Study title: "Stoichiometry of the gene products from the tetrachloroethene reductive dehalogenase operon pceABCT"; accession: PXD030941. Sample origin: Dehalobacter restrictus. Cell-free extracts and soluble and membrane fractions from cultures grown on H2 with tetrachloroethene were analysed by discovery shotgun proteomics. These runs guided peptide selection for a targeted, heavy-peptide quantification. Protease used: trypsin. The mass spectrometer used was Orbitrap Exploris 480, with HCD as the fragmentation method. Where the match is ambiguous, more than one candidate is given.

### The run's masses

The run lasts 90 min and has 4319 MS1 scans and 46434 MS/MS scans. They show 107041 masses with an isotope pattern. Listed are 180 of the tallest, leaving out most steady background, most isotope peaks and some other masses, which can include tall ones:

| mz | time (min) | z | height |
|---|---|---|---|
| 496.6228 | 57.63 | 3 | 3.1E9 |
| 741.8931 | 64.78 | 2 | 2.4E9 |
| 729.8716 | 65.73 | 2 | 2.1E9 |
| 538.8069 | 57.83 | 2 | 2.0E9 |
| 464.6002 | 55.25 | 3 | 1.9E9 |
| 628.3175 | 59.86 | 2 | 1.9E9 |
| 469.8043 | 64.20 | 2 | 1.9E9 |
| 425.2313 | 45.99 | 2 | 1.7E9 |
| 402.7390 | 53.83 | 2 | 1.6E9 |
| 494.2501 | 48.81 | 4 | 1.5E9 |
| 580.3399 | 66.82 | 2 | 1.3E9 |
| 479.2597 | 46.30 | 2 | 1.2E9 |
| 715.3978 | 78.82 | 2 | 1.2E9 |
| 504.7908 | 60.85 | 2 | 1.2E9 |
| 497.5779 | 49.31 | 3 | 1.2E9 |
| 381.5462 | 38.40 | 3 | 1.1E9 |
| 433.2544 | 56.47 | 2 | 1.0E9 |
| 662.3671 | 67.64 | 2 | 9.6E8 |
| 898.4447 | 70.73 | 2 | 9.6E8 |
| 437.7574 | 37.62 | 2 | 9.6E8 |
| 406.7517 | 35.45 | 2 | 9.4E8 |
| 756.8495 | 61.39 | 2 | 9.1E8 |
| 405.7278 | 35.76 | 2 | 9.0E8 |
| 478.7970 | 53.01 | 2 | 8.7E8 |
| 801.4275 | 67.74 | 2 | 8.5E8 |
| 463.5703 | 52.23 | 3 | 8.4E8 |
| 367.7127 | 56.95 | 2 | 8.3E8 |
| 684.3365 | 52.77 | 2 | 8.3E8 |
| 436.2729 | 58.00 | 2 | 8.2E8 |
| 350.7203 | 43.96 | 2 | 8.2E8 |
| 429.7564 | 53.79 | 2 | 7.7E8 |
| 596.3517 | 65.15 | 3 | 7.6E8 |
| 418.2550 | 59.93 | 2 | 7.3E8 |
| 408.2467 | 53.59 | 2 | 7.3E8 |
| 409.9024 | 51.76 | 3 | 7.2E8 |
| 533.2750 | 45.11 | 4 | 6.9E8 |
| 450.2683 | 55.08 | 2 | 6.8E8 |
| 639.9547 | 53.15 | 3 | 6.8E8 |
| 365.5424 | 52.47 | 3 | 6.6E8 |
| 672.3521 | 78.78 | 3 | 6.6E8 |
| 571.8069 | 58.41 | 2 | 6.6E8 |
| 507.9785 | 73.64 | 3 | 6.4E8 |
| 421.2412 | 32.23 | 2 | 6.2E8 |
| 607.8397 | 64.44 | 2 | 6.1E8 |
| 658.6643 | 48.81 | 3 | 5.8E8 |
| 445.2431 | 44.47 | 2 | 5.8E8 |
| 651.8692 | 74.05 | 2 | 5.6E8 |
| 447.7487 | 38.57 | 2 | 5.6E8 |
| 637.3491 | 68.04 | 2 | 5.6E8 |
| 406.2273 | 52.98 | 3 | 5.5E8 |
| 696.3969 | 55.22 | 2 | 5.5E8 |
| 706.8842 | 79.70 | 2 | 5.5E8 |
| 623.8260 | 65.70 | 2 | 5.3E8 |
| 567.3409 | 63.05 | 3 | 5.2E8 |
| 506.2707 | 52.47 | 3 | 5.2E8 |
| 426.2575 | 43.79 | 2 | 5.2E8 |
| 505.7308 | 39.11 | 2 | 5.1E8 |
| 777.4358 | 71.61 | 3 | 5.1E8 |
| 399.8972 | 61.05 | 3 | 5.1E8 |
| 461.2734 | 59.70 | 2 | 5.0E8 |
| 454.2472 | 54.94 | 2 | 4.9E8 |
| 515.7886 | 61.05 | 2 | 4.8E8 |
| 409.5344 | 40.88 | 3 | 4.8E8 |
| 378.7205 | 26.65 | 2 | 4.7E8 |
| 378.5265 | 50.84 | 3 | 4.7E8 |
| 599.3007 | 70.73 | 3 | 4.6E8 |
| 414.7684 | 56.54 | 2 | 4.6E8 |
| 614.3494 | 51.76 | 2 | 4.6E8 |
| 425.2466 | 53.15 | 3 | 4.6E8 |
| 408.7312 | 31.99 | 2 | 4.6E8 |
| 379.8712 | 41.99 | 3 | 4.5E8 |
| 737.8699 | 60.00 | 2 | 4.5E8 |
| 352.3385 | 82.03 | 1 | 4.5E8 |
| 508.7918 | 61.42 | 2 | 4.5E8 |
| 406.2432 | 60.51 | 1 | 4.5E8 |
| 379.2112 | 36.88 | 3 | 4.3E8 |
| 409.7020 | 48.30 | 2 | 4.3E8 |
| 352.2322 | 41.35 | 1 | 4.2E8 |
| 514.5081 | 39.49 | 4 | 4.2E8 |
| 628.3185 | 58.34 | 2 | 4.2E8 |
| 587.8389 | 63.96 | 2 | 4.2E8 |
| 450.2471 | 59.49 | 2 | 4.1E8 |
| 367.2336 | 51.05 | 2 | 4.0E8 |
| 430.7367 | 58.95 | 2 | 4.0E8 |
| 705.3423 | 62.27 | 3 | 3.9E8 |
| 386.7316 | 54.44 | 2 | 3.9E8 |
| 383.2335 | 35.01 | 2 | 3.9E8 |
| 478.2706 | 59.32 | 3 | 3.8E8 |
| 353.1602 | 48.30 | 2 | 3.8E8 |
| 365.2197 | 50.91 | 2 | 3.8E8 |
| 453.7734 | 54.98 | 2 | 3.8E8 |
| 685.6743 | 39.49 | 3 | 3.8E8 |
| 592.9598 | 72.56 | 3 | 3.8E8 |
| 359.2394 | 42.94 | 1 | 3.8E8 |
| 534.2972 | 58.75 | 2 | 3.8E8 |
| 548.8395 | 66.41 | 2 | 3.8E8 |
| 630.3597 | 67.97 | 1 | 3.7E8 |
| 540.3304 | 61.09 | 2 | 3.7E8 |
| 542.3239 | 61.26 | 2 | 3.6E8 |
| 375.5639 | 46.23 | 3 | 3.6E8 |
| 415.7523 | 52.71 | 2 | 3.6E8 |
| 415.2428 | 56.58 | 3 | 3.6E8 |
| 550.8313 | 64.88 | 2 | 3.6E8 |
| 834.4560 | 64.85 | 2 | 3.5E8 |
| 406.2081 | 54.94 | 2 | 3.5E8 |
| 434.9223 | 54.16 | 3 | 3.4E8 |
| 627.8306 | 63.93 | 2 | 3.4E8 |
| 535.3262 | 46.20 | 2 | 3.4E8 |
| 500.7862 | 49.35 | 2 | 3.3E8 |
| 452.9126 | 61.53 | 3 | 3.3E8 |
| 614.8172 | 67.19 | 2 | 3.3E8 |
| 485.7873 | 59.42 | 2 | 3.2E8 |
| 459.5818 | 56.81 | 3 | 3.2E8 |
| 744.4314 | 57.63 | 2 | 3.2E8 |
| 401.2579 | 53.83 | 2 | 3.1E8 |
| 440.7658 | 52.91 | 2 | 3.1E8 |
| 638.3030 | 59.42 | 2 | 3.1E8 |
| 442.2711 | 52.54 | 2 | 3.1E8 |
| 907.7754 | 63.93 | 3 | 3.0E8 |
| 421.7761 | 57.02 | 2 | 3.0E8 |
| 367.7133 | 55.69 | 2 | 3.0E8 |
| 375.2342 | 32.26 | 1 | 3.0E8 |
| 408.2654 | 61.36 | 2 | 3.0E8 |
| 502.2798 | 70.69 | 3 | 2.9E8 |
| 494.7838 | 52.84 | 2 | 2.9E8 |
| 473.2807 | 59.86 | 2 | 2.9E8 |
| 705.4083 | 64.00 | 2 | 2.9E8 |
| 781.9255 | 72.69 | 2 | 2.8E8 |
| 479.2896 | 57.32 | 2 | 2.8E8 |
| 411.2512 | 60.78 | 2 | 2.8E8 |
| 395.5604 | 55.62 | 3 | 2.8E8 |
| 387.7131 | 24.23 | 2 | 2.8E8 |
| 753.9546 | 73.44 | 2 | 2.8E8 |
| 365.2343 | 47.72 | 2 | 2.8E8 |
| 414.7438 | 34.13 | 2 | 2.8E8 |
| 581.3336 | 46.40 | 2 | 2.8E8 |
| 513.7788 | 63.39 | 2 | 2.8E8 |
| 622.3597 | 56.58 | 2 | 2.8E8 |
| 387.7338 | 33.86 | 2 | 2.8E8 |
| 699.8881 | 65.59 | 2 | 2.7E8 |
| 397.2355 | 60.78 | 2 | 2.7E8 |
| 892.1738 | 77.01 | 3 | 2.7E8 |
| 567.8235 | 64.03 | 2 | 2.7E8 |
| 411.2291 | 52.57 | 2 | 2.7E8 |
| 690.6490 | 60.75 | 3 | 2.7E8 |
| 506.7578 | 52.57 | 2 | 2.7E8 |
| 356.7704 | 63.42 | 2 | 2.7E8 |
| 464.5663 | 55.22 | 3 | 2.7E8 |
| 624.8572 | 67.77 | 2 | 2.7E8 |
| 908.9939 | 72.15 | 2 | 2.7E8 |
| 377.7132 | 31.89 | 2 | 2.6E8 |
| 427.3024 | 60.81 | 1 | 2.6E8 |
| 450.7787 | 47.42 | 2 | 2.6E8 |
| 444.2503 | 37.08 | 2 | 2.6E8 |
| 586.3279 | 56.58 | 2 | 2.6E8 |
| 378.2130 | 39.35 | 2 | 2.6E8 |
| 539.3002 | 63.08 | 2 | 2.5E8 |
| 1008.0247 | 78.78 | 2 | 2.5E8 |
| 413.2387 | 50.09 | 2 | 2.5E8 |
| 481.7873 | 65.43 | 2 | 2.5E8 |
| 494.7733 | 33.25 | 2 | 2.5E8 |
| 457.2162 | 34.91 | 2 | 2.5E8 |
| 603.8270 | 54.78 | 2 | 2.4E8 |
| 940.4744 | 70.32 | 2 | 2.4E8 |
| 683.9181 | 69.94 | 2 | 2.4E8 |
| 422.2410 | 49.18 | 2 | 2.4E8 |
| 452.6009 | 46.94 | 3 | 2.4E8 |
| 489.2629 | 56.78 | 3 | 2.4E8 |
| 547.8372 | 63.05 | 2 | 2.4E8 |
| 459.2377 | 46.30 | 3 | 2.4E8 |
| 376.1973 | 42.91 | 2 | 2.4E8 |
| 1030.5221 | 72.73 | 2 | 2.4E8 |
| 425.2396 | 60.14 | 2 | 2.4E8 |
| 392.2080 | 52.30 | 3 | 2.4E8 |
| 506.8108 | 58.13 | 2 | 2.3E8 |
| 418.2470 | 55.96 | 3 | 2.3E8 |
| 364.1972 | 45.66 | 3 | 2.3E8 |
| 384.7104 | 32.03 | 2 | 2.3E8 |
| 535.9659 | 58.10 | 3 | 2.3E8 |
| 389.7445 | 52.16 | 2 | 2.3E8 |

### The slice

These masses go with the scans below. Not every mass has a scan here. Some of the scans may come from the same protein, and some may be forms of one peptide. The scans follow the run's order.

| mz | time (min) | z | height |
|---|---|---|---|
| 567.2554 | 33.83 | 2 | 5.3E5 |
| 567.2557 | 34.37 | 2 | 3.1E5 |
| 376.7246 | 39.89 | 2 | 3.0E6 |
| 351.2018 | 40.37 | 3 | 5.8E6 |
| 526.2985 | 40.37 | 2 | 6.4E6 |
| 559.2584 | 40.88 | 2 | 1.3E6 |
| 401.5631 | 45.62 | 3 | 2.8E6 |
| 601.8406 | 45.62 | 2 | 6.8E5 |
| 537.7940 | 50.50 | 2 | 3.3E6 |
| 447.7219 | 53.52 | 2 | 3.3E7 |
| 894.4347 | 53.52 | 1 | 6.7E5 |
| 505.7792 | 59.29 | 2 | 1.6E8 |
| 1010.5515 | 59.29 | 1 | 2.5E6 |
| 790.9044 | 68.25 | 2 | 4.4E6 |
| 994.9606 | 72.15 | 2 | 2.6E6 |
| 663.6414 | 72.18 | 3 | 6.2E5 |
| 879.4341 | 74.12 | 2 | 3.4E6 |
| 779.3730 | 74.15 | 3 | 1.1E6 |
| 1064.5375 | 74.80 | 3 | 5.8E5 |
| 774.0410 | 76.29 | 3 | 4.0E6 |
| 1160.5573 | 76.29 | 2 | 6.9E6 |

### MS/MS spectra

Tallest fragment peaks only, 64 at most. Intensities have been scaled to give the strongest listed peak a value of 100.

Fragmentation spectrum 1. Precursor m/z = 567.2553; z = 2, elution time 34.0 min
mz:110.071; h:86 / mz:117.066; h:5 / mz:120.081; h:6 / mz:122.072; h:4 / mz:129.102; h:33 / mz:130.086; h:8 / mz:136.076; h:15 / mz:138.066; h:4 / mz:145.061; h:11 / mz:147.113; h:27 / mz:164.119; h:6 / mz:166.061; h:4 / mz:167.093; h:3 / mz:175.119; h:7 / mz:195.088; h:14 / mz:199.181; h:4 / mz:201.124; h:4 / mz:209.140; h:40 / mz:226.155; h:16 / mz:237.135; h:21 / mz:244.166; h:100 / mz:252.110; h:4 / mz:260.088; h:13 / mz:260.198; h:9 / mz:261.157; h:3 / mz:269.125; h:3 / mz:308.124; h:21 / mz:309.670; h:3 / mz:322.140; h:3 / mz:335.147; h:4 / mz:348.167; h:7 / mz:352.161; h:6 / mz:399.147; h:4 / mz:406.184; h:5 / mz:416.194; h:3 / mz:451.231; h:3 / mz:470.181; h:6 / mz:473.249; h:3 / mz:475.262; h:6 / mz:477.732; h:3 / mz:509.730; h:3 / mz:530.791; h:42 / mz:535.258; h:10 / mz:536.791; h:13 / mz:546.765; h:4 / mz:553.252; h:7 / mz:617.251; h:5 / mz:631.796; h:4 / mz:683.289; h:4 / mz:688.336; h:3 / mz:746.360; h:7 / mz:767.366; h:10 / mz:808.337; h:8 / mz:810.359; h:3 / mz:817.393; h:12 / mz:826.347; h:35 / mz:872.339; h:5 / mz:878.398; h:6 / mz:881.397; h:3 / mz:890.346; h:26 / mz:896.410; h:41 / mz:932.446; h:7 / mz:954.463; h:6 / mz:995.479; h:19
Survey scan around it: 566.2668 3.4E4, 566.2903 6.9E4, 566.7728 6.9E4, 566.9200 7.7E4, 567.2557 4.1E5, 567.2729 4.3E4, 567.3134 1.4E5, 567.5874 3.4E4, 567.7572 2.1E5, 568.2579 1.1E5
Top candidate: HGGM[+15.9949]AFGTDPK 99%
Annotation:
m/z 244.17: y2
m/z 110.07: imm(H)
m/z 826.35: b9-CH4SO
m/z 129.10: y1-H2O
m/z 147.11: y1
m/z 890.35: b9
m/z 226.16: y2-H2O
m/z 195.09: b2
m/z 535.26: prec-CH4SO^2
m/z 130.09: y1-NH3
m/z 553.25: b6-CH4SO
m/z 932.45: y10-CH4SO
m/z 470.18: b5
m/z 120.08: imm(F)
m/z 872.34: b9-H2O
m/z 406.18: b5-CH4SO
m/z 617.25: b6
m/z 335.15: b4-CH4SO
m/z 399.15: b4
m/z 252.11: b3
m/z 167.09: a2

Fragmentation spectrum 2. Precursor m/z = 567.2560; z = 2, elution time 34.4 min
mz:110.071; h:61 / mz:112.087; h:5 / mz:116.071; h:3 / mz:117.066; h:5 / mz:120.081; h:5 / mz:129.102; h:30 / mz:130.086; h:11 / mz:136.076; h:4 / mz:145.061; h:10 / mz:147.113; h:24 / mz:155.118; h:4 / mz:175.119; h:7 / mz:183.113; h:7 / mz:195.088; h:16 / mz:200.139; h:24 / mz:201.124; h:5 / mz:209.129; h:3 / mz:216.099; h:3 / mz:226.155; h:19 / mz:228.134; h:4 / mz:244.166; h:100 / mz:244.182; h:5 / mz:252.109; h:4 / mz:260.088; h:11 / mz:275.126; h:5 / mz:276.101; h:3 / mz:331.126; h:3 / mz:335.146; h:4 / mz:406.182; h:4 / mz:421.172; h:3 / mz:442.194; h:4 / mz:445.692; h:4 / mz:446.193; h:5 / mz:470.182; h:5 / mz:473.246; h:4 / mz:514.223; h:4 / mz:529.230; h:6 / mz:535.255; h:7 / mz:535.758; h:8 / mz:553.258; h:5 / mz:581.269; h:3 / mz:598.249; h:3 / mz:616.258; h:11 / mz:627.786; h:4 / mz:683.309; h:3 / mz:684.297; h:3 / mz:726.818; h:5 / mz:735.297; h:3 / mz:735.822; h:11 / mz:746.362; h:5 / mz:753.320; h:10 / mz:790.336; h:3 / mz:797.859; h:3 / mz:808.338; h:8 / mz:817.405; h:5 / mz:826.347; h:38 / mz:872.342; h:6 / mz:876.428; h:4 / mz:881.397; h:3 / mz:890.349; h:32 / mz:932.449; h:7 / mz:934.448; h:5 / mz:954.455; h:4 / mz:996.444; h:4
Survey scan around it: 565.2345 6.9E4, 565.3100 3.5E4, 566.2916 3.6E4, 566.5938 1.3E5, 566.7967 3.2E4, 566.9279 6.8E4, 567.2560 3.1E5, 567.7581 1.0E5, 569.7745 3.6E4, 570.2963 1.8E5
The same precursor as scan 1 and at about the same time. Recurring here: scan 1's b2, b3, b5, b9, y1 and y2.
Top candidate: HGGM[+15.9949]AFGTDPK 99%
Annotation:
m/z 244.17: y2
m/z 110.07: imm(H)
m/z 826.35: b9-CH4SO
m/z 890.35: b9
m/z 129.10: y1-H2O
m/z 147.11: y1
m/z 226.16: y2-H2O
m/z 195.09: b2
m/z 130.09: y1-NH3
m/z 535.76: prec-CH4SO^2 13C
m/z 535.26: prec-CH4SO^2
m/z 932.45: y10-CH4SO
m/z 872.34: b9-H2O
m/z 120.08: imm(F)
m/z 470.18: b5
m/z 252.11: b3
m/z 996.44: y10
m/z 406.18: b5-CH4SO
m/z 335.15: b4-CH4SO
m/z 276.10: int(GM[+15.9949]A)
m/z 421.17: int(FGTD)

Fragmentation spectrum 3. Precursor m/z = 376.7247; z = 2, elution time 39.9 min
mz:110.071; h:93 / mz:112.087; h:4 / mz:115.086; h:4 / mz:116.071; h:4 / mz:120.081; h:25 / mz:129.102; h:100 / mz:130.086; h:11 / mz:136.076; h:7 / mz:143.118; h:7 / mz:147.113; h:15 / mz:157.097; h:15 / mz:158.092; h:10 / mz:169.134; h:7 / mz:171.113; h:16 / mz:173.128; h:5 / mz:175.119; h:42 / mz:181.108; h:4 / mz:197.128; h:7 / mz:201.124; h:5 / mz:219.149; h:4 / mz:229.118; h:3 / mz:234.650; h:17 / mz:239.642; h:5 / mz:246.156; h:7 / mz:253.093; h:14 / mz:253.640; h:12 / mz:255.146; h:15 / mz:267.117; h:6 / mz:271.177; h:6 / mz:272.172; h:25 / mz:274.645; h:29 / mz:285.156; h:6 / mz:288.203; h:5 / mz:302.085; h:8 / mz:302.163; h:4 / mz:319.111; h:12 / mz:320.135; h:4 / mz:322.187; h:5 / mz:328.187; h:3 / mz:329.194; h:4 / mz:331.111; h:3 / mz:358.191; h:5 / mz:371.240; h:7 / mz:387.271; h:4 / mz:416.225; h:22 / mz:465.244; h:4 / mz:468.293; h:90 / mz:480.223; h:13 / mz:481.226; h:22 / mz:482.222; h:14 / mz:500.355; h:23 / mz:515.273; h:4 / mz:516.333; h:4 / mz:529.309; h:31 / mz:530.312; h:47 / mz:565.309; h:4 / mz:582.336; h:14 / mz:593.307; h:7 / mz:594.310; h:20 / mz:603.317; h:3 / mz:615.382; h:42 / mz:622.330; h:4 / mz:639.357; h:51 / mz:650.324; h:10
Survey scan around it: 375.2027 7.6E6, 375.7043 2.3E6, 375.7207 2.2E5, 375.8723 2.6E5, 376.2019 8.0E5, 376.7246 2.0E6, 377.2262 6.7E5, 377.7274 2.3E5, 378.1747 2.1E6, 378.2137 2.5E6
Top candidate: LGNPVPR 98%
Annotation:
m/z 468.29: y4
m/z 639.36: y6
m/z 175.12: y1
m/z 272.17: y2
m/z 234.65: y4^2
m/z 171.11: b2
m/z 255.15: y2-NH3
m/z 582.34: y5
m/z 158.09: y1-NH3
m/z 143.12: a2
m/z 371.24: y3
m/z 285.16: b3
m/z 112.09: imm(R-NH3)
m/z 565.31: y5-NH3
m/z 622.33: y6-NH3

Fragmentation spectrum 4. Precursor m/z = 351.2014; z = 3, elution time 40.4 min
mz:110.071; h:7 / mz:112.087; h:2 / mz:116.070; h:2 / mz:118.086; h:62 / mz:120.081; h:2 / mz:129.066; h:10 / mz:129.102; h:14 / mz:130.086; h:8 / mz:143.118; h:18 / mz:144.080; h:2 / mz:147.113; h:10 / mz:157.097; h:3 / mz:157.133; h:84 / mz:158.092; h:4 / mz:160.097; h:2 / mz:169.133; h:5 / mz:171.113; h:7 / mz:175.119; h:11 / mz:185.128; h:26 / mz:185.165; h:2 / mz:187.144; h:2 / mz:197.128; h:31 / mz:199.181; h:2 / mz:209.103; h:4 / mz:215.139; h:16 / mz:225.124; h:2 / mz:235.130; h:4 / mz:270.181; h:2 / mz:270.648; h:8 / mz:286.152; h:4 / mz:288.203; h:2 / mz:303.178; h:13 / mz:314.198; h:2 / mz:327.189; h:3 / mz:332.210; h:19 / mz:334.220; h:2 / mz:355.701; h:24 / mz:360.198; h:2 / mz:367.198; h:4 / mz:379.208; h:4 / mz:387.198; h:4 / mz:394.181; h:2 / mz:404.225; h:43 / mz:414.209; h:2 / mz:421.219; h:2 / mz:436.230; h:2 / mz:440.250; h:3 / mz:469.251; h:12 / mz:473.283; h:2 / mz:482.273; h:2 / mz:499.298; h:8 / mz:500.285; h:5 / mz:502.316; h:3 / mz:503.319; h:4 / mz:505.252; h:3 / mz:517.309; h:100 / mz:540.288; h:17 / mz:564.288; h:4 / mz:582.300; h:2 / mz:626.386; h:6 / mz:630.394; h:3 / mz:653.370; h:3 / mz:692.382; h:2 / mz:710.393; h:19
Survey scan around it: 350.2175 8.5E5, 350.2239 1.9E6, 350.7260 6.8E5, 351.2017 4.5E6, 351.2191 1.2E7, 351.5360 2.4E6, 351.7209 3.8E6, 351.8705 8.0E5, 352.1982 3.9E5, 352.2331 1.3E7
Top candidate: EIVGLAHGQK 99%
Annotation:
m/z 355.70: y7^2
m/z 710.39: y7
m/z 540.29: y5
m/z 215.14: a2
m/z 129.10: y1-H2O
m/z 469.25: y4
m/z 147.11: y1
m/z 270.65: y5^2
m/z 130.09: y1-NH3
m/z 110.07: imm(H)
m/z 235.13: y4^2
m/z 327.19: y6^2
m/z 653.37: y6
m/z 225.12: b2-H2O

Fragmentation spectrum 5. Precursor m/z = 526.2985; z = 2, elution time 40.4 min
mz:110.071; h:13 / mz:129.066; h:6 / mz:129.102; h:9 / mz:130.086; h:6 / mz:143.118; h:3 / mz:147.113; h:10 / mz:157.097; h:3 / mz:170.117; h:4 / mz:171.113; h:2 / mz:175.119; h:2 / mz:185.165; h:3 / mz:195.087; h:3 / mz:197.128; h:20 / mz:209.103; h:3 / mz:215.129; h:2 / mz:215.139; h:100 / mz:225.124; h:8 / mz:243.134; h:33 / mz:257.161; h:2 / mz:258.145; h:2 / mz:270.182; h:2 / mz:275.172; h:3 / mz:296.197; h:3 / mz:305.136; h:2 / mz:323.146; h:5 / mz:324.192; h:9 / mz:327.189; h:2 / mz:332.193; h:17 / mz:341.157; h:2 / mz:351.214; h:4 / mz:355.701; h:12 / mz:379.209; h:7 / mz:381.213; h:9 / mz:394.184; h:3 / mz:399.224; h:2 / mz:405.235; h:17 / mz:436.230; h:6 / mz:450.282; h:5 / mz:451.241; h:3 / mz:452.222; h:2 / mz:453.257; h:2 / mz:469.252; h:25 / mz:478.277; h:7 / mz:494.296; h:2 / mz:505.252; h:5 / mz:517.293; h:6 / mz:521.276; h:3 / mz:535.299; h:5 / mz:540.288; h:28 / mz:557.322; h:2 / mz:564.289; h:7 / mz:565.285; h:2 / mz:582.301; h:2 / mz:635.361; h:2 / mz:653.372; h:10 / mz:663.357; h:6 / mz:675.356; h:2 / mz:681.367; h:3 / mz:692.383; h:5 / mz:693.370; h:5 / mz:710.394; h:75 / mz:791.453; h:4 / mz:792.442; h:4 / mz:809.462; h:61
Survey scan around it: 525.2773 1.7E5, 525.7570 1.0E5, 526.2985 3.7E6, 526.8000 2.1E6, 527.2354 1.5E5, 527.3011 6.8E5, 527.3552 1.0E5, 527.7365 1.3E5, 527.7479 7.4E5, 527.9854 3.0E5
Same neutral mass as scan 4, at another charge and at about the same time. Shared peaks include scan 4's y1, y4, y5, y6, y6^2, y7 and y7^2.
Top candidate: EIVGLAHGQK 99%
Annotation:
m/z 215.14: a2
m/z 710.39: y7
m/z 809.46: y8
m/z 243.13: b2
m/z 540.29: y5
m/z 469.25: y4
m/z 405.24: y8^2
m/z 332.19: y3
m/z 110.07: imm(H)
m/z 355.70: y7^2
m/z 653.37: y6
m/z 147.11: y1
m/z 381.21: b4-H2O
m/z 129.10: y1-H2O
m/z 324.19: b3-H2O
m/z 225.12: b2-H2O
m/z 379.21: int(GLAH)
m/z 517.29: prec-H2O^2
m/z 130.09: y1-NH3
m/z 323.15: int(HGQ)
m/z 693.37: y7-NH3
m/z 792.44: y8-NH3
m/z 451.24: y4-H2O
m/z 209.10: int(AH)
m/z 157.10: int(VG)
m/z 394.18: int(AHGQ)
m/z 275.17: y2
m/z 143.12: int(GL-CO)
m/z 195.09: int(HG)
m/z 270.18: int(IVG)
m/z 258.15: y2-NH3
m/z 399.22: b4
m/z 327.19: y6^2
m/z 494.30: b5-H2O
m/z 257.16: y2-H2O
m/z 171.11: int(GL)
m/z 452.22: y4-NH3

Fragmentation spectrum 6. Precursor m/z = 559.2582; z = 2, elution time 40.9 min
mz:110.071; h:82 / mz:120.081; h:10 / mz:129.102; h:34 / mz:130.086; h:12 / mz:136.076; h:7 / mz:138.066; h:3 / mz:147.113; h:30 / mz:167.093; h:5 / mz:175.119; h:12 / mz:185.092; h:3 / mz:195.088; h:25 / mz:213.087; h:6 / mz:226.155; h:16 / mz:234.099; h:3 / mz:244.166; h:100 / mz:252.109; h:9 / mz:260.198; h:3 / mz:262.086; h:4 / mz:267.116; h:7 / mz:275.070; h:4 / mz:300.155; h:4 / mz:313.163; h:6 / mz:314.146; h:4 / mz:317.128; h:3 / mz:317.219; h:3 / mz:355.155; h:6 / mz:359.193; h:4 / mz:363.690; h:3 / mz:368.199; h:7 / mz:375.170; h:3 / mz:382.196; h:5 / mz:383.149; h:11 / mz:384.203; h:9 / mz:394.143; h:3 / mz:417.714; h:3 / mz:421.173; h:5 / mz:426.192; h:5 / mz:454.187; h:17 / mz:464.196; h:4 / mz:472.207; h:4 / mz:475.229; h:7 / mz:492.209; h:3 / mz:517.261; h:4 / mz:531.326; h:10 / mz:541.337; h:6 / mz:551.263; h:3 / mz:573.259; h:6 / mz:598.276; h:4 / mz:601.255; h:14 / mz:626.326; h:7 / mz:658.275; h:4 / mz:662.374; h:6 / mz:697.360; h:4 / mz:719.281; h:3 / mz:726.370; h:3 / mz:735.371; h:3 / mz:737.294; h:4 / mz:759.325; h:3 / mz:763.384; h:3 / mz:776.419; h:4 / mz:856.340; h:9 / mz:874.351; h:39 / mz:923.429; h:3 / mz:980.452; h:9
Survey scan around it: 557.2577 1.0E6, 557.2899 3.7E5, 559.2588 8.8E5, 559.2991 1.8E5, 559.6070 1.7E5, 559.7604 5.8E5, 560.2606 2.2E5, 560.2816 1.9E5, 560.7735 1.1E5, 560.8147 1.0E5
Against scan 1, the neutral mass is about 15.99 Da lighter. Shared peaks include scan 1's b2, b3, y1 and y2. Moved by the same mass: scan 1's b4 to 383.15, b5 to 454.19, b6 to 601.26, b9 to 874.35.
Top candidate: HGGMAFGTDPK 99%
Annotation:
m/z 244.17: y2
m/z 110.07: imm(H)
m/z 874.35: b9
m/z 129.10: y1-H2O
m/z 147.11: y1
m/z 195.09: b2
m/z 454.19: b5
m/z 226.16: y2-H2O
m/z 601.26: b6
m/z 130.09: y1-NH3
m/z 383.15: b4
m/z 120.08: imm(F)
m/z 980.45: y10
m/z 856.34: b9-H2O
m/z 252.11: b3
m/z 355.16: a4
m/z 573.26: a6
m/z 213.09: int(DP)
m/z 421.17: int(FGTD)
m/z 426.19: a5
m/z 167.09: a2
m/z 359.19: y3
m/z 658.28: b7
m/z 517.26: y5
m/z 759.33: b8
m/z 185.09: int(DP-CO)
m/z 317.13: int(GGMA)
m/z 234.10: b3-H2O
m/z 735.37: y7
m/z 923.43: y9

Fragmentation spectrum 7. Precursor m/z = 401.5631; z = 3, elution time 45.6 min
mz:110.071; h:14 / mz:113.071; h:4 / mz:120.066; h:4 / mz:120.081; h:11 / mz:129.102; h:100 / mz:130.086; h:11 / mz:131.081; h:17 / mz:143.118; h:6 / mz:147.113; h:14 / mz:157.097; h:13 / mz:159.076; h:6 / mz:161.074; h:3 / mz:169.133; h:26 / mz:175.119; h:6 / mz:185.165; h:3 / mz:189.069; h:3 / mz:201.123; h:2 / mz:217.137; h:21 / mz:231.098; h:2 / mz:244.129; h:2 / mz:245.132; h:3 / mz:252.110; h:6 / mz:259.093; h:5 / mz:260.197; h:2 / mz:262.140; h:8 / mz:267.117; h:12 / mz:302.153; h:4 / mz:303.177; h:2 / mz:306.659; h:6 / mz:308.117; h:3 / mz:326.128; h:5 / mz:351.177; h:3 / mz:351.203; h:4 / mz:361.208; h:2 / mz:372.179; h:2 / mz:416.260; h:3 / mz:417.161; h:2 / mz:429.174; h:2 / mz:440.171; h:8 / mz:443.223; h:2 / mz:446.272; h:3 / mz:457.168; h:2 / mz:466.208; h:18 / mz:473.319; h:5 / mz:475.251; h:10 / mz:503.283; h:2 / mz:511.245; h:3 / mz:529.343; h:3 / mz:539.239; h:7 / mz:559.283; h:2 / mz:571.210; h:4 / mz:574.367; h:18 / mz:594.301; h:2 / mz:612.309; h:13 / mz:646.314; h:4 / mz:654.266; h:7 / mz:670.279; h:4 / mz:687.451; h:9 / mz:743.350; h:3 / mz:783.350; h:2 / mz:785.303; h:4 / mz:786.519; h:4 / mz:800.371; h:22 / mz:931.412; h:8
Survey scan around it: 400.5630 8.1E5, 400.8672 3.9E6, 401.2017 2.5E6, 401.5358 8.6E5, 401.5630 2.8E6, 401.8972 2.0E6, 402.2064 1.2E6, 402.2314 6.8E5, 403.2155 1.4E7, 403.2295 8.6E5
Top candidate: SAEEVITAVRK 99%
Annotation:
m/z 129.10: y1-H2O
m/z 574.37: y5
m/z 131.08: a2
m/z 147.11: y1
m/z 130.09: y1-NH3
m/z 687.45: y6
m/z 159.08: b2
m/z 473.32: y4
m/z 786.52: y7
m/z 417.16: b4
Apparently also in the isolation window: GVIMGMHNVDK/3 at m/z 400.87, with b2 157.10, y2 262.14, y3 361.21, y4 475.25, y5 612.31, y6 743.35, y7 800.37, y8 931.41

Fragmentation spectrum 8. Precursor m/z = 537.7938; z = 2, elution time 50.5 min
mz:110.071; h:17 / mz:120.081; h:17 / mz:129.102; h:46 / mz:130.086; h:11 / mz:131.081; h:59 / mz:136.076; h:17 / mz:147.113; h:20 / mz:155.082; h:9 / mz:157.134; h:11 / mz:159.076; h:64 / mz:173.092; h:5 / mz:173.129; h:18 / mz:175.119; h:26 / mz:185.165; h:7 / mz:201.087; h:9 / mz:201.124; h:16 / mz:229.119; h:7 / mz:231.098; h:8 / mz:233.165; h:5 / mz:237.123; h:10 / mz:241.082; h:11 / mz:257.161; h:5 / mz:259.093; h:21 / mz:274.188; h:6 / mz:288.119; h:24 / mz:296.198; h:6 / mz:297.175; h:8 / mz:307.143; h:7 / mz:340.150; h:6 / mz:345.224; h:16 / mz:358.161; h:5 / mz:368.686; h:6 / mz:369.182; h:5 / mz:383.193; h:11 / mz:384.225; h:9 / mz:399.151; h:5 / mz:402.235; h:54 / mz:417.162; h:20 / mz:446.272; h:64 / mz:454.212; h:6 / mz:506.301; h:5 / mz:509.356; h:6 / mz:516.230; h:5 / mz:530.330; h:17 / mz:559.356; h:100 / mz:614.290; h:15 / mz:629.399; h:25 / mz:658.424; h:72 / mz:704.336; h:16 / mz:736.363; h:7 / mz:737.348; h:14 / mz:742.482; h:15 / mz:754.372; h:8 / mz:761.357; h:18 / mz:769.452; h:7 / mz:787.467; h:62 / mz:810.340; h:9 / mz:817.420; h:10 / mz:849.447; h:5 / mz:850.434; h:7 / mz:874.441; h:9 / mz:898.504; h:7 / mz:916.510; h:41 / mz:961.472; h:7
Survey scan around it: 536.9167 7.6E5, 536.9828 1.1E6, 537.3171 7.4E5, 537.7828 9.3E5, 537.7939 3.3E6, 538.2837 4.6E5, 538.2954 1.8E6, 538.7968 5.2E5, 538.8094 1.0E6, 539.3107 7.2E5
Relative to scan 7, this peptide measures about 128.09 Da lighter. Recurring here: that scan's b2 and b4. Moved by the same mass: scan 7's y4 to 345.22 (y3 here), y5 to 446.27 (y4 here), y6 to 559.36 (y5 here), y7 to 658.42 (y6 here).
Top candidate: SAEEVITAVR 99%
Annotation:
m/z 559.36: y5
m/z 658.42: y6
m/z 446.27: y4
m/z 159.08: b2
m/z 787.47: y7
m/z 131.08: a2
m/z 916.51: y8
m/z 175.12: y1
m/z 288.12: b3
m/z 259.09: int(EE)
m/z 417.16: b4
m/z 201.12: int(EV-CO)
m/z 345.22: y3
m/z 241.08: int(EE-H2O)
m/z 155.08: int(TA-H2O)
m/z 201.09: int(AE)
m/z 231.10: int(EE-CO)
m/z 898.50: y8-H2O
m/z 229.12: int(EV)
m/z 769.45: y7-H2O
m/z 274.19: y2
m/z 340.15: int(EEV-H2O)
m/z 257.16: y2-NH3
m/z 399.15: b4-H2O
m/z 173.09: int(TA)
m/z 516.23: b5
m/z 358.16: int(EEV)
Apparently also in the isolation window: QDKPGIDIIVKPGTK/3 at m/z 536.98, with y1 147.11, y4 402.24, y5 530.33, y6 629.40, y7 742.48, b7 754.37

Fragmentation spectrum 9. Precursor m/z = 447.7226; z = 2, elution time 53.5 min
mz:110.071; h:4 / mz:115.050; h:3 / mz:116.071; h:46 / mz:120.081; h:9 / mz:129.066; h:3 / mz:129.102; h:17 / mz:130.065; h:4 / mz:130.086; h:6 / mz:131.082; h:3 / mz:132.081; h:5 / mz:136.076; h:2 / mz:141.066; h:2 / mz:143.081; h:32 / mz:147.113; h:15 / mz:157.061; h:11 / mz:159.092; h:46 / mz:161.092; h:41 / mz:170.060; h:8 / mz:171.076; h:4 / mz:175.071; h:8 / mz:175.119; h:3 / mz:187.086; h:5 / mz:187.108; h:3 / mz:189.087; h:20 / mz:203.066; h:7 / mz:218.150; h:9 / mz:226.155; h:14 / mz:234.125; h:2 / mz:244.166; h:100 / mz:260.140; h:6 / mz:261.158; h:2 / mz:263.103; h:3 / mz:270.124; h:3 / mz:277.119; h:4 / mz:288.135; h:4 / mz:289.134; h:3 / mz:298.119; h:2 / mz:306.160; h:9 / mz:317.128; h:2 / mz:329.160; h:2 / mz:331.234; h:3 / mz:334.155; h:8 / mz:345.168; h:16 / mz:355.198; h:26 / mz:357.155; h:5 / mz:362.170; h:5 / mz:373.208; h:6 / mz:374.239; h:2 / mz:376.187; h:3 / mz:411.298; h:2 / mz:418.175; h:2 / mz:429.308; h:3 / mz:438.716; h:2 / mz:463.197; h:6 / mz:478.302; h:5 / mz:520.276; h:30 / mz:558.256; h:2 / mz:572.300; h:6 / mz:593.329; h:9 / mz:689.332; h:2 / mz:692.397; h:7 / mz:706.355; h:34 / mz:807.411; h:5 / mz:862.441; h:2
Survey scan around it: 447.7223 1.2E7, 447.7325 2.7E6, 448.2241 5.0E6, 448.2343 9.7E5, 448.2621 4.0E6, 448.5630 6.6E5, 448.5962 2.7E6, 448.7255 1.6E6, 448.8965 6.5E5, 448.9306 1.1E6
Top candidate: STWFEPK 99%
Annotation:
m/z 244.17: y2
m/z 159.09: imm(W)
m/z 161.09: a2
m/z 706.36: y5
m/z 520.28: y4
m/z 355.20: y3-H2O
m/z 189.09: b2
m/z 129.10: y1-H2O
m/z 345.17: y5-NH3^2
m/z 147.11: y1
m/z 226.16: y2-H2O
m/z 306.16: int(WF-CO)
m/z 120.08: imm(F)
m/z 334.16: int(WF)
m/z 373.21: y3
m/z 260.14: int(TW-CO)
m/z 463.20: int(WFE)
m/z 130.09: y1-NH3
m/z 357.16: b3-H2O
m/z 807.41: y6
m/z 288.14: int(TW)
m/z 277.12: int(FE)
m/z 171.08: b2-H2O
m/z 270.12: int(TW-H2O)
m/z 438.72: prec-H2O^2
m/z 689.33: y5-NH3
Apparently also in the isolation window: SDVDFLAK/2 at m/z 447.73, with b2 203.07, y2 218.15, y3 331.23, y4 478.30, y5 593.33, y6 692.40

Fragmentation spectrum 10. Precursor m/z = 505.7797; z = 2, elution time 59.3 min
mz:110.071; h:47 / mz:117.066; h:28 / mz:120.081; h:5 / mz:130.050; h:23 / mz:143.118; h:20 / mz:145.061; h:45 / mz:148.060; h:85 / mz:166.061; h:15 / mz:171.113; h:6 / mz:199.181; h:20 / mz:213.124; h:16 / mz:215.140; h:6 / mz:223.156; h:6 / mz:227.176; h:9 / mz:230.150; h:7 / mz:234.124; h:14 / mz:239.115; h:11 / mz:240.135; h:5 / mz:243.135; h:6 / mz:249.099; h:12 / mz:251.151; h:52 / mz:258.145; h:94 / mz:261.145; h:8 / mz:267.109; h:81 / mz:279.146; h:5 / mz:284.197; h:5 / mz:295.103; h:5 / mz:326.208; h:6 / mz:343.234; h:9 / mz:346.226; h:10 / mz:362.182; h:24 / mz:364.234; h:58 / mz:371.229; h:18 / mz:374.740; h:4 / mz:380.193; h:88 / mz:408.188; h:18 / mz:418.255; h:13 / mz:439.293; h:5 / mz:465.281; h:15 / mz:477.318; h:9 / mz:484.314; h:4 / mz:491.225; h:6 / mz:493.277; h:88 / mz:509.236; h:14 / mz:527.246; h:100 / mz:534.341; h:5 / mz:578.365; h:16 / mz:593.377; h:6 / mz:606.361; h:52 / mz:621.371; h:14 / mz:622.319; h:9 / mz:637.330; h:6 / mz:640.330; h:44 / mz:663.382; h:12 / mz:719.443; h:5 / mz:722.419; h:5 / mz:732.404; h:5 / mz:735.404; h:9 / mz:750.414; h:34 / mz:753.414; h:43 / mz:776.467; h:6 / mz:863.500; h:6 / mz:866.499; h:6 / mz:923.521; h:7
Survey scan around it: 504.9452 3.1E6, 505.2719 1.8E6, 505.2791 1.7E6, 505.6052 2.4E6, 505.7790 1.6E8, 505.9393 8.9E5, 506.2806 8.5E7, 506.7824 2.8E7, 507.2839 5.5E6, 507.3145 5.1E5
Top candidate: SGLLIHELE 99%
Annotation:
m/z 527.25: y4
m/z 258.15: b3
m/z 493.28: int(LIHE)
m/z 380.19: int(IHE)
m/z 148.06: y1
m/z 267.11: int(HE)
m/z 364.23: int(LIH)
m/z 251.15: int(IH)
m/z 110.07: imm(H)
m/z 145.06: b2
m/z 640.33: y5
m/z 753.41: y6
m/z 750.41: b7
m/z 117.07: a2
m/z 362.18: int(IHE-H2O)
m/z 130.05: y1-H2O
m/z 199.18: int(LL-CO)
m/z 143.12: int(GL-CO)
m/z 371.23: b4
m/z 509.24: y4-H2O
m/z 621.37: b6
m/z 249.10: int(HE-H2O)
m/z 239.12: int(HE-CO)
m/z 622.32: y5-H2O
m/z 477.32: int(LLIH)
m/z 227.18: int(LL)
m/z 735.40: y6-H2O
m/z 343.23: a4
m/z 261.15: y2
m/z 923.52: y8
m/z 230.15: a3
m/z 866.50: y7
m/z 171.11: int(GL)
m/z 243.14: y2-H2O
m/z 863.50: b8
m/z 223.16: int(IH-CO)
m/z 593.38: a6
m/z 722.42: a7
m/z 284.20: int(GLL)
m/z 240.14: b3-H2O
m/z 732.40: b7-H2O
m/z 484.31: b5

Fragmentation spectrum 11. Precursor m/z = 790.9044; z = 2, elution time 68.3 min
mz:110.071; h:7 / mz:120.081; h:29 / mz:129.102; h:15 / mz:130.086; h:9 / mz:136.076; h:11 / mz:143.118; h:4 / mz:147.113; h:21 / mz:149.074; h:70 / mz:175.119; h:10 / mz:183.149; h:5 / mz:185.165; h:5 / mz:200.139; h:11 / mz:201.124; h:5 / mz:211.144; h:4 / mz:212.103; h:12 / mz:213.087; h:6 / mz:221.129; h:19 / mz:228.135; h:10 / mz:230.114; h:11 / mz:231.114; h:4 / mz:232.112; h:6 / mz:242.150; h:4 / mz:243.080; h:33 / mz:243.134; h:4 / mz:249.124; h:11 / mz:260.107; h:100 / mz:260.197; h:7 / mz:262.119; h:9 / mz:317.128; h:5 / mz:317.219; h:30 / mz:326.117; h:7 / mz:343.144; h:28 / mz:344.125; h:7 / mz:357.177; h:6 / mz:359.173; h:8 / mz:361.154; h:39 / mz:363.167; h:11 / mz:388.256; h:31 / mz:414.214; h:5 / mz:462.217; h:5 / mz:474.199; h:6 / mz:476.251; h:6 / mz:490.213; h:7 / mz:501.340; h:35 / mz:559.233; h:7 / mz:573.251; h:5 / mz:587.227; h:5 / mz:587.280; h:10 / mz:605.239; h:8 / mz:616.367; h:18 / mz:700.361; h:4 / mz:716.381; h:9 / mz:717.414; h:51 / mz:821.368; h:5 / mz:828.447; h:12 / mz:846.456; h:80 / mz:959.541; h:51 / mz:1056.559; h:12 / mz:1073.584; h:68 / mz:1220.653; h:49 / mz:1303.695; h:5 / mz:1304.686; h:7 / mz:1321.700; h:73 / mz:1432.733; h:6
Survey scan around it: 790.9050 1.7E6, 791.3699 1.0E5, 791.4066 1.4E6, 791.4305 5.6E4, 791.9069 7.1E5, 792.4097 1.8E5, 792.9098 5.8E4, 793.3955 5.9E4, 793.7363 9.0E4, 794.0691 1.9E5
Top candidate: MQTFNLETDLAGLK 99%
Annotation:
m/z 260.11: b2
m/z 846.46: y8
m/z 1321.70: y12
m/z 1073.58: y10
m/z 717.41: y7
m/z 959.54: y9
m/z 1220.65: y11
m/z 361.15: b3
m/z 501.34: y5
m/z 243.08: b2-NH3
m/z 388.26: y4
m/z 317.22: y3
m/z 120.08: imm(F)
m/z 343.14: b3-H2O
m/z 147.11: y1
m/z 221.13: int(TF-CO)
m/z 616.37: y6
m/z 129.10: y1-H2O
m/z 1056.56: y10-NH3
m/z 828.45: y8-H2O
m/z 212.10: int(QT-H2O)
m/z 200.14: int(NL-CO)
m/z 363.17: int(TFN)
m/z 230.11: int(QT)
m/z 249.12: int(TF)
m/z 228.14: int(NL)
m/z 130.09: y1-NH3
m/z 716.38: y13-H2O^2
m/z 262.12: int(FN)
m/z 605.24: b5-NH3
m/z 344.13: b3-NH3
m/z 490.21: b4-H2O
m/z 260.20: y2
m/z 232.11: a2
m/z 357.18: int(NLE)
m/z 1432.73: y13-NH3
m/z 476.25: int(TFNL)
m/z 1303.70: y12-H2O
m/z 242.15: int(LAG)
m/z 243.13: int(LE)
m/z 231.11: int(TF-H2O)

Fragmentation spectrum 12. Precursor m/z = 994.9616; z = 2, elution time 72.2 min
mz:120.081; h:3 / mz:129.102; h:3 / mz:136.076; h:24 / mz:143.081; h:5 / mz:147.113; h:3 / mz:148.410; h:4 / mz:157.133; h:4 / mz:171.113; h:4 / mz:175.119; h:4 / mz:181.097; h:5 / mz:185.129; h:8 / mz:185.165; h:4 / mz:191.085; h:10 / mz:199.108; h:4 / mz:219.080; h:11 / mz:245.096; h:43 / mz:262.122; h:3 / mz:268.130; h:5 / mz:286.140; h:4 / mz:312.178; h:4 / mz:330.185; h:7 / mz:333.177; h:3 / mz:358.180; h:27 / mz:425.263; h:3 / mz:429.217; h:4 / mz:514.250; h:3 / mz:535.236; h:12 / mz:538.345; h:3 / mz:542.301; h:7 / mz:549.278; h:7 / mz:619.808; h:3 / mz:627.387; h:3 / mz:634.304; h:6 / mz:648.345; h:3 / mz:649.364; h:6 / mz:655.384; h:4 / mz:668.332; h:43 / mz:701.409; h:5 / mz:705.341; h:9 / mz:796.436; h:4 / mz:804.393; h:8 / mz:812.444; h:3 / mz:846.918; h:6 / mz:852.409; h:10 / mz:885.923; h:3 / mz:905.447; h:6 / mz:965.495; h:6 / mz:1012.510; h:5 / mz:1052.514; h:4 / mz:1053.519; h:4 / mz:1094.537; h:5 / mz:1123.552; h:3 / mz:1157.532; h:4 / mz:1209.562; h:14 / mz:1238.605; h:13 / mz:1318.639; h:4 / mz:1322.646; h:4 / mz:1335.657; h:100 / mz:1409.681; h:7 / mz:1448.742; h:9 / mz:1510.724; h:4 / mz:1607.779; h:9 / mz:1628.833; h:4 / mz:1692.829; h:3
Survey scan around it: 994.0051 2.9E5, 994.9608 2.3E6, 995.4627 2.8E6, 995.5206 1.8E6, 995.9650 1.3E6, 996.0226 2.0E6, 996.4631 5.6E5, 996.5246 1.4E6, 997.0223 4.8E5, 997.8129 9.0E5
Top candidate: SMYPTSIDELFAVSDADK 99%
Annotation:
m/z 136.08: imm(Y)
m/z 1209.56: y11
m/z 535.24: y5
m/z 219.08: b2
m/z 852.41: y8
m/z 191.09: a2
m/z 705.34: y7
m/z 1607.78: y15
m/z 804.39: y15^2
m/z 1409.68: y13
m/z 965.50: y9
m/z 634.30: y6
m/z 268.13: int(PTS-H2O)
m/z 1094.54: y10
m/z 1322.65: y12
m/z 1510.72: y14
m/z 286.14: int(PTS)
m/z 120.08: imm(F)
m/z 333.18: y3
m/z 514.25: int(PTSID)
m/z 885.92: y16^2
m/z 129.10: y1-H2O
m/z 147.11: y1

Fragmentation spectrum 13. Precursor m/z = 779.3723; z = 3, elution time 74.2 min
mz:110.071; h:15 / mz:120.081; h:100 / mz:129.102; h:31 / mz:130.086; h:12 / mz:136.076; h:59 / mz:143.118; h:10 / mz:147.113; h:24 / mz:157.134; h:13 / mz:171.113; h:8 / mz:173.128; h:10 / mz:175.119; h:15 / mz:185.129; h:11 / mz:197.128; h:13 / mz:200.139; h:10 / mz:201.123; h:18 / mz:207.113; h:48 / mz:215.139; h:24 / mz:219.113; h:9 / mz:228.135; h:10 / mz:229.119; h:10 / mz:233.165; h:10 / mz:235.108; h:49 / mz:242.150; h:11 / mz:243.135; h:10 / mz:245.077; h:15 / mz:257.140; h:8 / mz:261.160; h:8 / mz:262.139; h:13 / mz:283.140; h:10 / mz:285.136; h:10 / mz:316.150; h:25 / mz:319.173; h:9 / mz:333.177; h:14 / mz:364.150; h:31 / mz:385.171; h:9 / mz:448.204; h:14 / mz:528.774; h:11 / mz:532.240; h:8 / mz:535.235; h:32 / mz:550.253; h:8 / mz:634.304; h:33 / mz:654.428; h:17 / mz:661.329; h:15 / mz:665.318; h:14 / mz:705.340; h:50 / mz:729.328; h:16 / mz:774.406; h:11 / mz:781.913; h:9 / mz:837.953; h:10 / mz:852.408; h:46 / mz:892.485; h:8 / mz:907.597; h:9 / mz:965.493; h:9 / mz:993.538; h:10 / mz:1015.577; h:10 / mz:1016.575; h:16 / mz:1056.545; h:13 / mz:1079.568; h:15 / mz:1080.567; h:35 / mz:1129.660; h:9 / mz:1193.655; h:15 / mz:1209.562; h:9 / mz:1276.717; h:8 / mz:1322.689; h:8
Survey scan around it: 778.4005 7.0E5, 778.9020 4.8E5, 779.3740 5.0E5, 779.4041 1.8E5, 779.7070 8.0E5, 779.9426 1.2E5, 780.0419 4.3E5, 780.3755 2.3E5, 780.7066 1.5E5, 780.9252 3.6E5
Compared with scan 12, the neutral mass is about 347.19 Da heavier. Recurring here: that scan's y1, y3, y5, y6, y7, y8, y9 and y11.
Top candidate: LAFSM[+15.9949]YPTSIDELFAVSDADK 99%
Annotation:
m/z 120.08: imm(F)
m/z 136.08: imm(Y)
m/z 705.34: y7
m/z 235.11: int(FS)
m/z 207.11: int(FS-CO)
m/z 852.41: y8
m/z 634.30: y6
m/z 535.24: y5
m/z 129.10: y1-H2O
m/z 316.15: y3-NH3
m/z 215.14: int(EL-CO)
m/z 147.11: y1
m/z 201.12: int(SI)
m/z 729.33: b6
m/z 245.08: int(DE)
m/z 333.18: y3
m/z 448.20: y4
m/z 157.13: a2
m/z 262.14: y2
m/z 130.09: y1-NH3
m/z 185.13: b2
m/z 233.17: int(LF-CO)
m/z 229.12: int(ID)
m/z 173.13: int(SI-CO)
m/z 243.14: int(EL)
m/z 143.12: int(AV-CO)
m/z 219.11: int(AF)
m/z 1209.56: y11
m/z 965.49: y9
m/z 171.11: int(AV)
m/z 261.16: int(LF)

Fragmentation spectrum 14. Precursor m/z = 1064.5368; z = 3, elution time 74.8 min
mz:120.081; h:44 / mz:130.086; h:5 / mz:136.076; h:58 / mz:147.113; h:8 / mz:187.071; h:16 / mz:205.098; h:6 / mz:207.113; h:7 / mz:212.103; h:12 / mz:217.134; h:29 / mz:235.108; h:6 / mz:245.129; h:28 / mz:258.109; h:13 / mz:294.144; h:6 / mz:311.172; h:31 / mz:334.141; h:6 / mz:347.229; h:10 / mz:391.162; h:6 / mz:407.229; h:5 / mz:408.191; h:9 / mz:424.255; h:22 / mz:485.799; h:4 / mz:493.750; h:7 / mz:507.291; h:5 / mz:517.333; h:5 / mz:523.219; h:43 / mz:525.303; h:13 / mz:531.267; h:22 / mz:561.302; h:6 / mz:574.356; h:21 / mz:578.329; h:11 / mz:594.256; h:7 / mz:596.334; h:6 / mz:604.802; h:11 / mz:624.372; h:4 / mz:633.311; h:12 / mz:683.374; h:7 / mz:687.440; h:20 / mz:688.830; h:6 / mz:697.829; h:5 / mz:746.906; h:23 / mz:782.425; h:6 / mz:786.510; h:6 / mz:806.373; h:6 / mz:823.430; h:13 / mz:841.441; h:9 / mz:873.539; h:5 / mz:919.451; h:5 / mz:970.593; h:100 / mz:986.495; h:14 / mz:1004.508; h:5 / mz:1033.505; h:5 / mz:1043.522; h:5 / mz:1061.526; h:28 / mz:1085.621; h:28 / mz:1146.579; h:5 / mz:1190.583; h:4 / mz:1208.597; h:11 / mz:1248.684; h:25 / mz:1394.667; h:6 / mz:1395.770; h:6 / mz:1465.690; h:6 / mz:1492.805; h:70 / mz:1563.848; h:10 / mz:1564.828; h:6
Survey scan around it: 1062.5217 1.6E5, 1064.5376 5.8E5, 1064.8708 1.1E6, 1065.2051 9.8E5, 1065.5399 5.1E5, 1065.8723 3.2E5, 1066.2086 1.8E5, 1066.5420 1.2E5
Top candidate: NPVITASGTYGFGEAYAPFYDPSVLGGITVK 98%
Annotation:
m/z 970.59: y10
m/z 1492.81: y14
m/z 136.08: imm(Y)
m/z 120.08: imm(F)
m/z 523.22: int(PFYD)
m/z 311.17: b3
m/z 217.13: int(PF-CO)
m/z 245.13: int(PF)
m/z 1061.53: b11
m/z 1085.62: y11
m/z 1248.68: y12
m/z 746.91: y14^2
m/z 424.26: b4
m/z 574.36: y6
m/z 687.44: y7
m/z 187.07: int(GE)
m/z 986.50: b10-H2O
m/z 258.11: int(GEA)
m/z 823.43: b9-H2O
m/z 525.30: b5
m/z 212.10: b2
m/z 1208.60: b12
m/z 578.33: b6-H2O
m/z 1563.85: y15
m/z 347.23: y3
m/z 408.19: int(PFY)
m/z 841.44: b9
m/z 147.11: y1
m/z 683.37: b7
m/z 207.11: int(AY-CO)
m/z 782.43: y15^2
m/z 205.10: int(GF)
m/z 391.16: int(GFGE)
m/z 1394.67: b14
m/z 334.14: int(FGE)
m/z 294.14: b3-NH3
m/z 235.11: int(AY)
m/z 1465.69: b15
m/z 786.51: y8
m/z 596.33: b6
m/z 517.33: y5
m/z 1043.52: b11-H2O
m/z 130.09: y1-NH3
m/z 407.23: b4-NH3
m/z 507.29: b5-H2O
m/z 1004.51: b10
m/z 873.54: y9
m/z 1190.58: b12-H2O
m/z 485.80: y10^2

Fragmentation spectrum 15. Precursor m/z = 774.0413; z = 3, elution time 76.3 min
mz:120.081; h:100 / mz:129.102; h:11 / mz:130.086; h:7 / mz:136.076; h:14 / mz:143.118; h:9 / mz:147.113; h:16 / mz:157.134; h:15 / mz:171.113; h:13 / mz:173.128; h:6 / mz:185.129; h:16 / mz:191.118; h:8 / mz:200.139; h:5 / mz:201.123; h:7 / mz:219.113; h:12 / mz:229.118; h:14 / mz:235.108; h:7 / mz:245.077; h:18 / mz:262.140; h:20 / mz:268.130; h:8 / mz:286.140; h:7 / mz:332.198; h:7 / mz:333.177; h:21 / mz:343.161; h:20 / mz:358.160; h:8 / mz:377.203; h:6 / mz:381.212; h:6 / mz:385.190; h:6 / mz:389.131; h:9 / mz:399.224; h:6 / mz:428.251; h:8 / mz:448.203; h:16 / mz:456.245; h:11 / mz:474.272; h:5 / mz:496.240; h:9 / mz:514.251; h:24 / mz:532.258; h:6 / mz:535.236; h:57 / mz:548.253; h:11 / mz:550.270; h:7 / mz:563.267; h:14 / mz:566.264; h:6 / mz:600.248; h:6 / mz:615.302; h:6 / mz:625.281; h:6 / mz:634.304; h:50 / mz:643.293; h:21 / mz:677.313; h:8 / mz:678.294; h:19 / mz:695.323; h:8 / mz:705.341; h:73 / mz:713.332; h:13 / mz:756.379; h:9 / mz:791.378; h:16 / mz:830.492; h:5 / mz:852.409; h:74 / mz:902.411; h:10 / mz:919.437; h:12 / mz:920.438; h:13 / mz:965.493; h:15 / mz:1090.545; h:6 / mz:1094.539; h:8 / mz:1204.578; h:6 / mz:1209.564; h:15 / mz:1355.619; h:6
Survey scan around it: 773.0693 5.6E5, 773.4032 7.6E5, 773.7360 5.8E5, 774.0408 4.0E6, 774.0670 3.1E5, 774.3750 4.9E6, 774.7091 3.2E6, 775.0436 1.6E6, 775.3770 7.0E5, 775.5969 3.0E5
Against scan 13, the neutral mass is about 15.99 Da lighter. Recurring here: scan 13's y3, y4, y5, y6, y7, y8, y9 and y11. Shifted by that mass: that scan's b6 to 713.33.
Top candidate: LAFSMYPTSIDELFAVSDADK 99%
Annotation:
m/z 120.08: imm(F)
m/z 852.41: y8
m/z 705.34: y7
m/z 535.24: y5
m/z 634.30: y6
m/z 514.25: int(PTSID)
m/z 643.29: int(PTSIDE)
m/z 333.18: y3
m/z 262.14: y2
m/z 245.08: int(DE)
m/z 448.20: y4
m/z 185.13: b2
m/z 147.11: y1
m/z 965.49: y9
m/z 157.13: a2
m/z 1209.56: y11
m/z 136.08: imm(Y)
m/z 713.33: b6
m/z 171.11: int(AV)
m/z 219.11: int(AF)
m/z 129.10: y1-H2O
m/z 143.12: int(AV-CO)
m/z 389.13: int(SDAD)
m/z 358.16: int(IDE)
m/z 695.32: b6-H2O
m/z 191.12: int(AF-CO)
m/z 1094.54: y10
m/z 268.13: int(PTS-H2O)
m/z 235.11: int(FS)
m/z 201.12: int(SI)
m/z 332.20: b3
m/z 130.09: y1-NH3
m/z 286.14: int(PTS)
m/z 550.27: b5
m/z 173.13: int(SI-CO)
m/z 532.26: b5-H2O
m/z 399.22: int(PTSI)
m/z 1355.62: b12
Apparently also in the isolation window: LDNLIGILDFNGLQIDGETEK/3 at m/z 773.07, with b2 229.12, b3 343.16, y3 377.20, b4 456.25, y5 563.27, y6 678.29, y7 791.38, y8 919.44

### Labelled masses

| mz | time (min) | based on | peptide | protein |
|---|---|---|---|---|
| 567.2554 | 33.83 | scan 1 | HGGM[+15.9949]AFGTDPK | pyrD |
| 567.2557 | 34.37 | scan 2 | HGGM[+15.9949]AFGTDPK | pyrD |
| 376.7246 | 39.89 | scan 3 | LGNPVPR | pyrD |
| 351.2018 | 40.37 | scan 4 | EIVGLAHGQK | pyrD |
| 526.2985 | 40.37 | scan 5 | EIVGLAHGQK | pyrD |
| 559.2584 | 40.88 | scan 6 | HGGMAFGTDPK | pyrD |
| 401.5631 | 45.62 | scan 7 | SAEEVITAVRK | pyrD |
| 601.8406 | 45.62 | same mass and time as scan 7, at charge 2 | SAEEVITAVRK | pyrD |
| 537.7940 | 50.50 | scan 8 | SAEEVITAVR | pyrD |
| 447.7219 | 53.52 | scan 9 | STWFEPK | DUF1015 family protein (A0A857DFU2) |
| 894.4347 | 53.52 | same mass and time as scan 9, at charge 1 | STWFEPK | DUF1015 family protein (A0A857DFU2) |
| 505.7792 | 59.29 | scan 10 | SGLLIHELE | DUF1015 family protein (A0A857DFU2) |
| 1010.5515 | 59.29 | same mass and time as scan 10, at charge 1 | SGLLIHELE | DUF1015 family protein (A0A857DFU2) |
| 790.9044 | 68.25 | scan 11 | MQTFNLETDLAGLK | pyrD |
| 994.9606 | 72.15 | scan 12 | SMYPTSIDELFAVSDADK | DUF1015 family protein (A0A857DFU2) |
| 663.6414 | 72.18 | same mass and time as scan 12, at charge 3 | SMYPTSIDELFAVSDADK | DUF1015 family protein (A0A857DFU2) |
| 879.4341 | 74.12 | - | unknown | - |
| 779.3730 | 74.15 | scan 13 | LAFSM[+15.9949]YPTSIDELFAVSDADK | DUF1015 family protein (A0A857DFU2) |
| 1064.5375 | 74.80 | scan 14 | NPVITASGTYGFGEAYAPFYDPSVLGGITVK | pyrD |
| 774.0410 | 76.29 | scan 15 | LAFSMYPTSIDELFAVSDADK | DUF1015 family protein (A0A857DFU2) |
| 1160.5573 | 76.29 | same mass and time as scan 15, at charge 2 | LAFSMYPTSIDELFAVSDADK | DUF1015 family protein (A0A857DFU2) |

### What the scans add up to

- Scans 1, 2, 3, 4, 5, 6, 7, 8, 11 and 14: 7 peptides of Dihydroorotate dehydrogenase (pyrD, A0A857DIQ3). These scans cover residues 1-14, 17-47, 55-61, 137-158 and 298-307 of its 308 residues.
- Scans 9, 10, 12, 13 and 15: 4 peptides of DUF1015 family protein (GQ588_01345, A0A857DFU2). These scans cover residues 369-389, 395-401 and 404-412 of its 412 residues.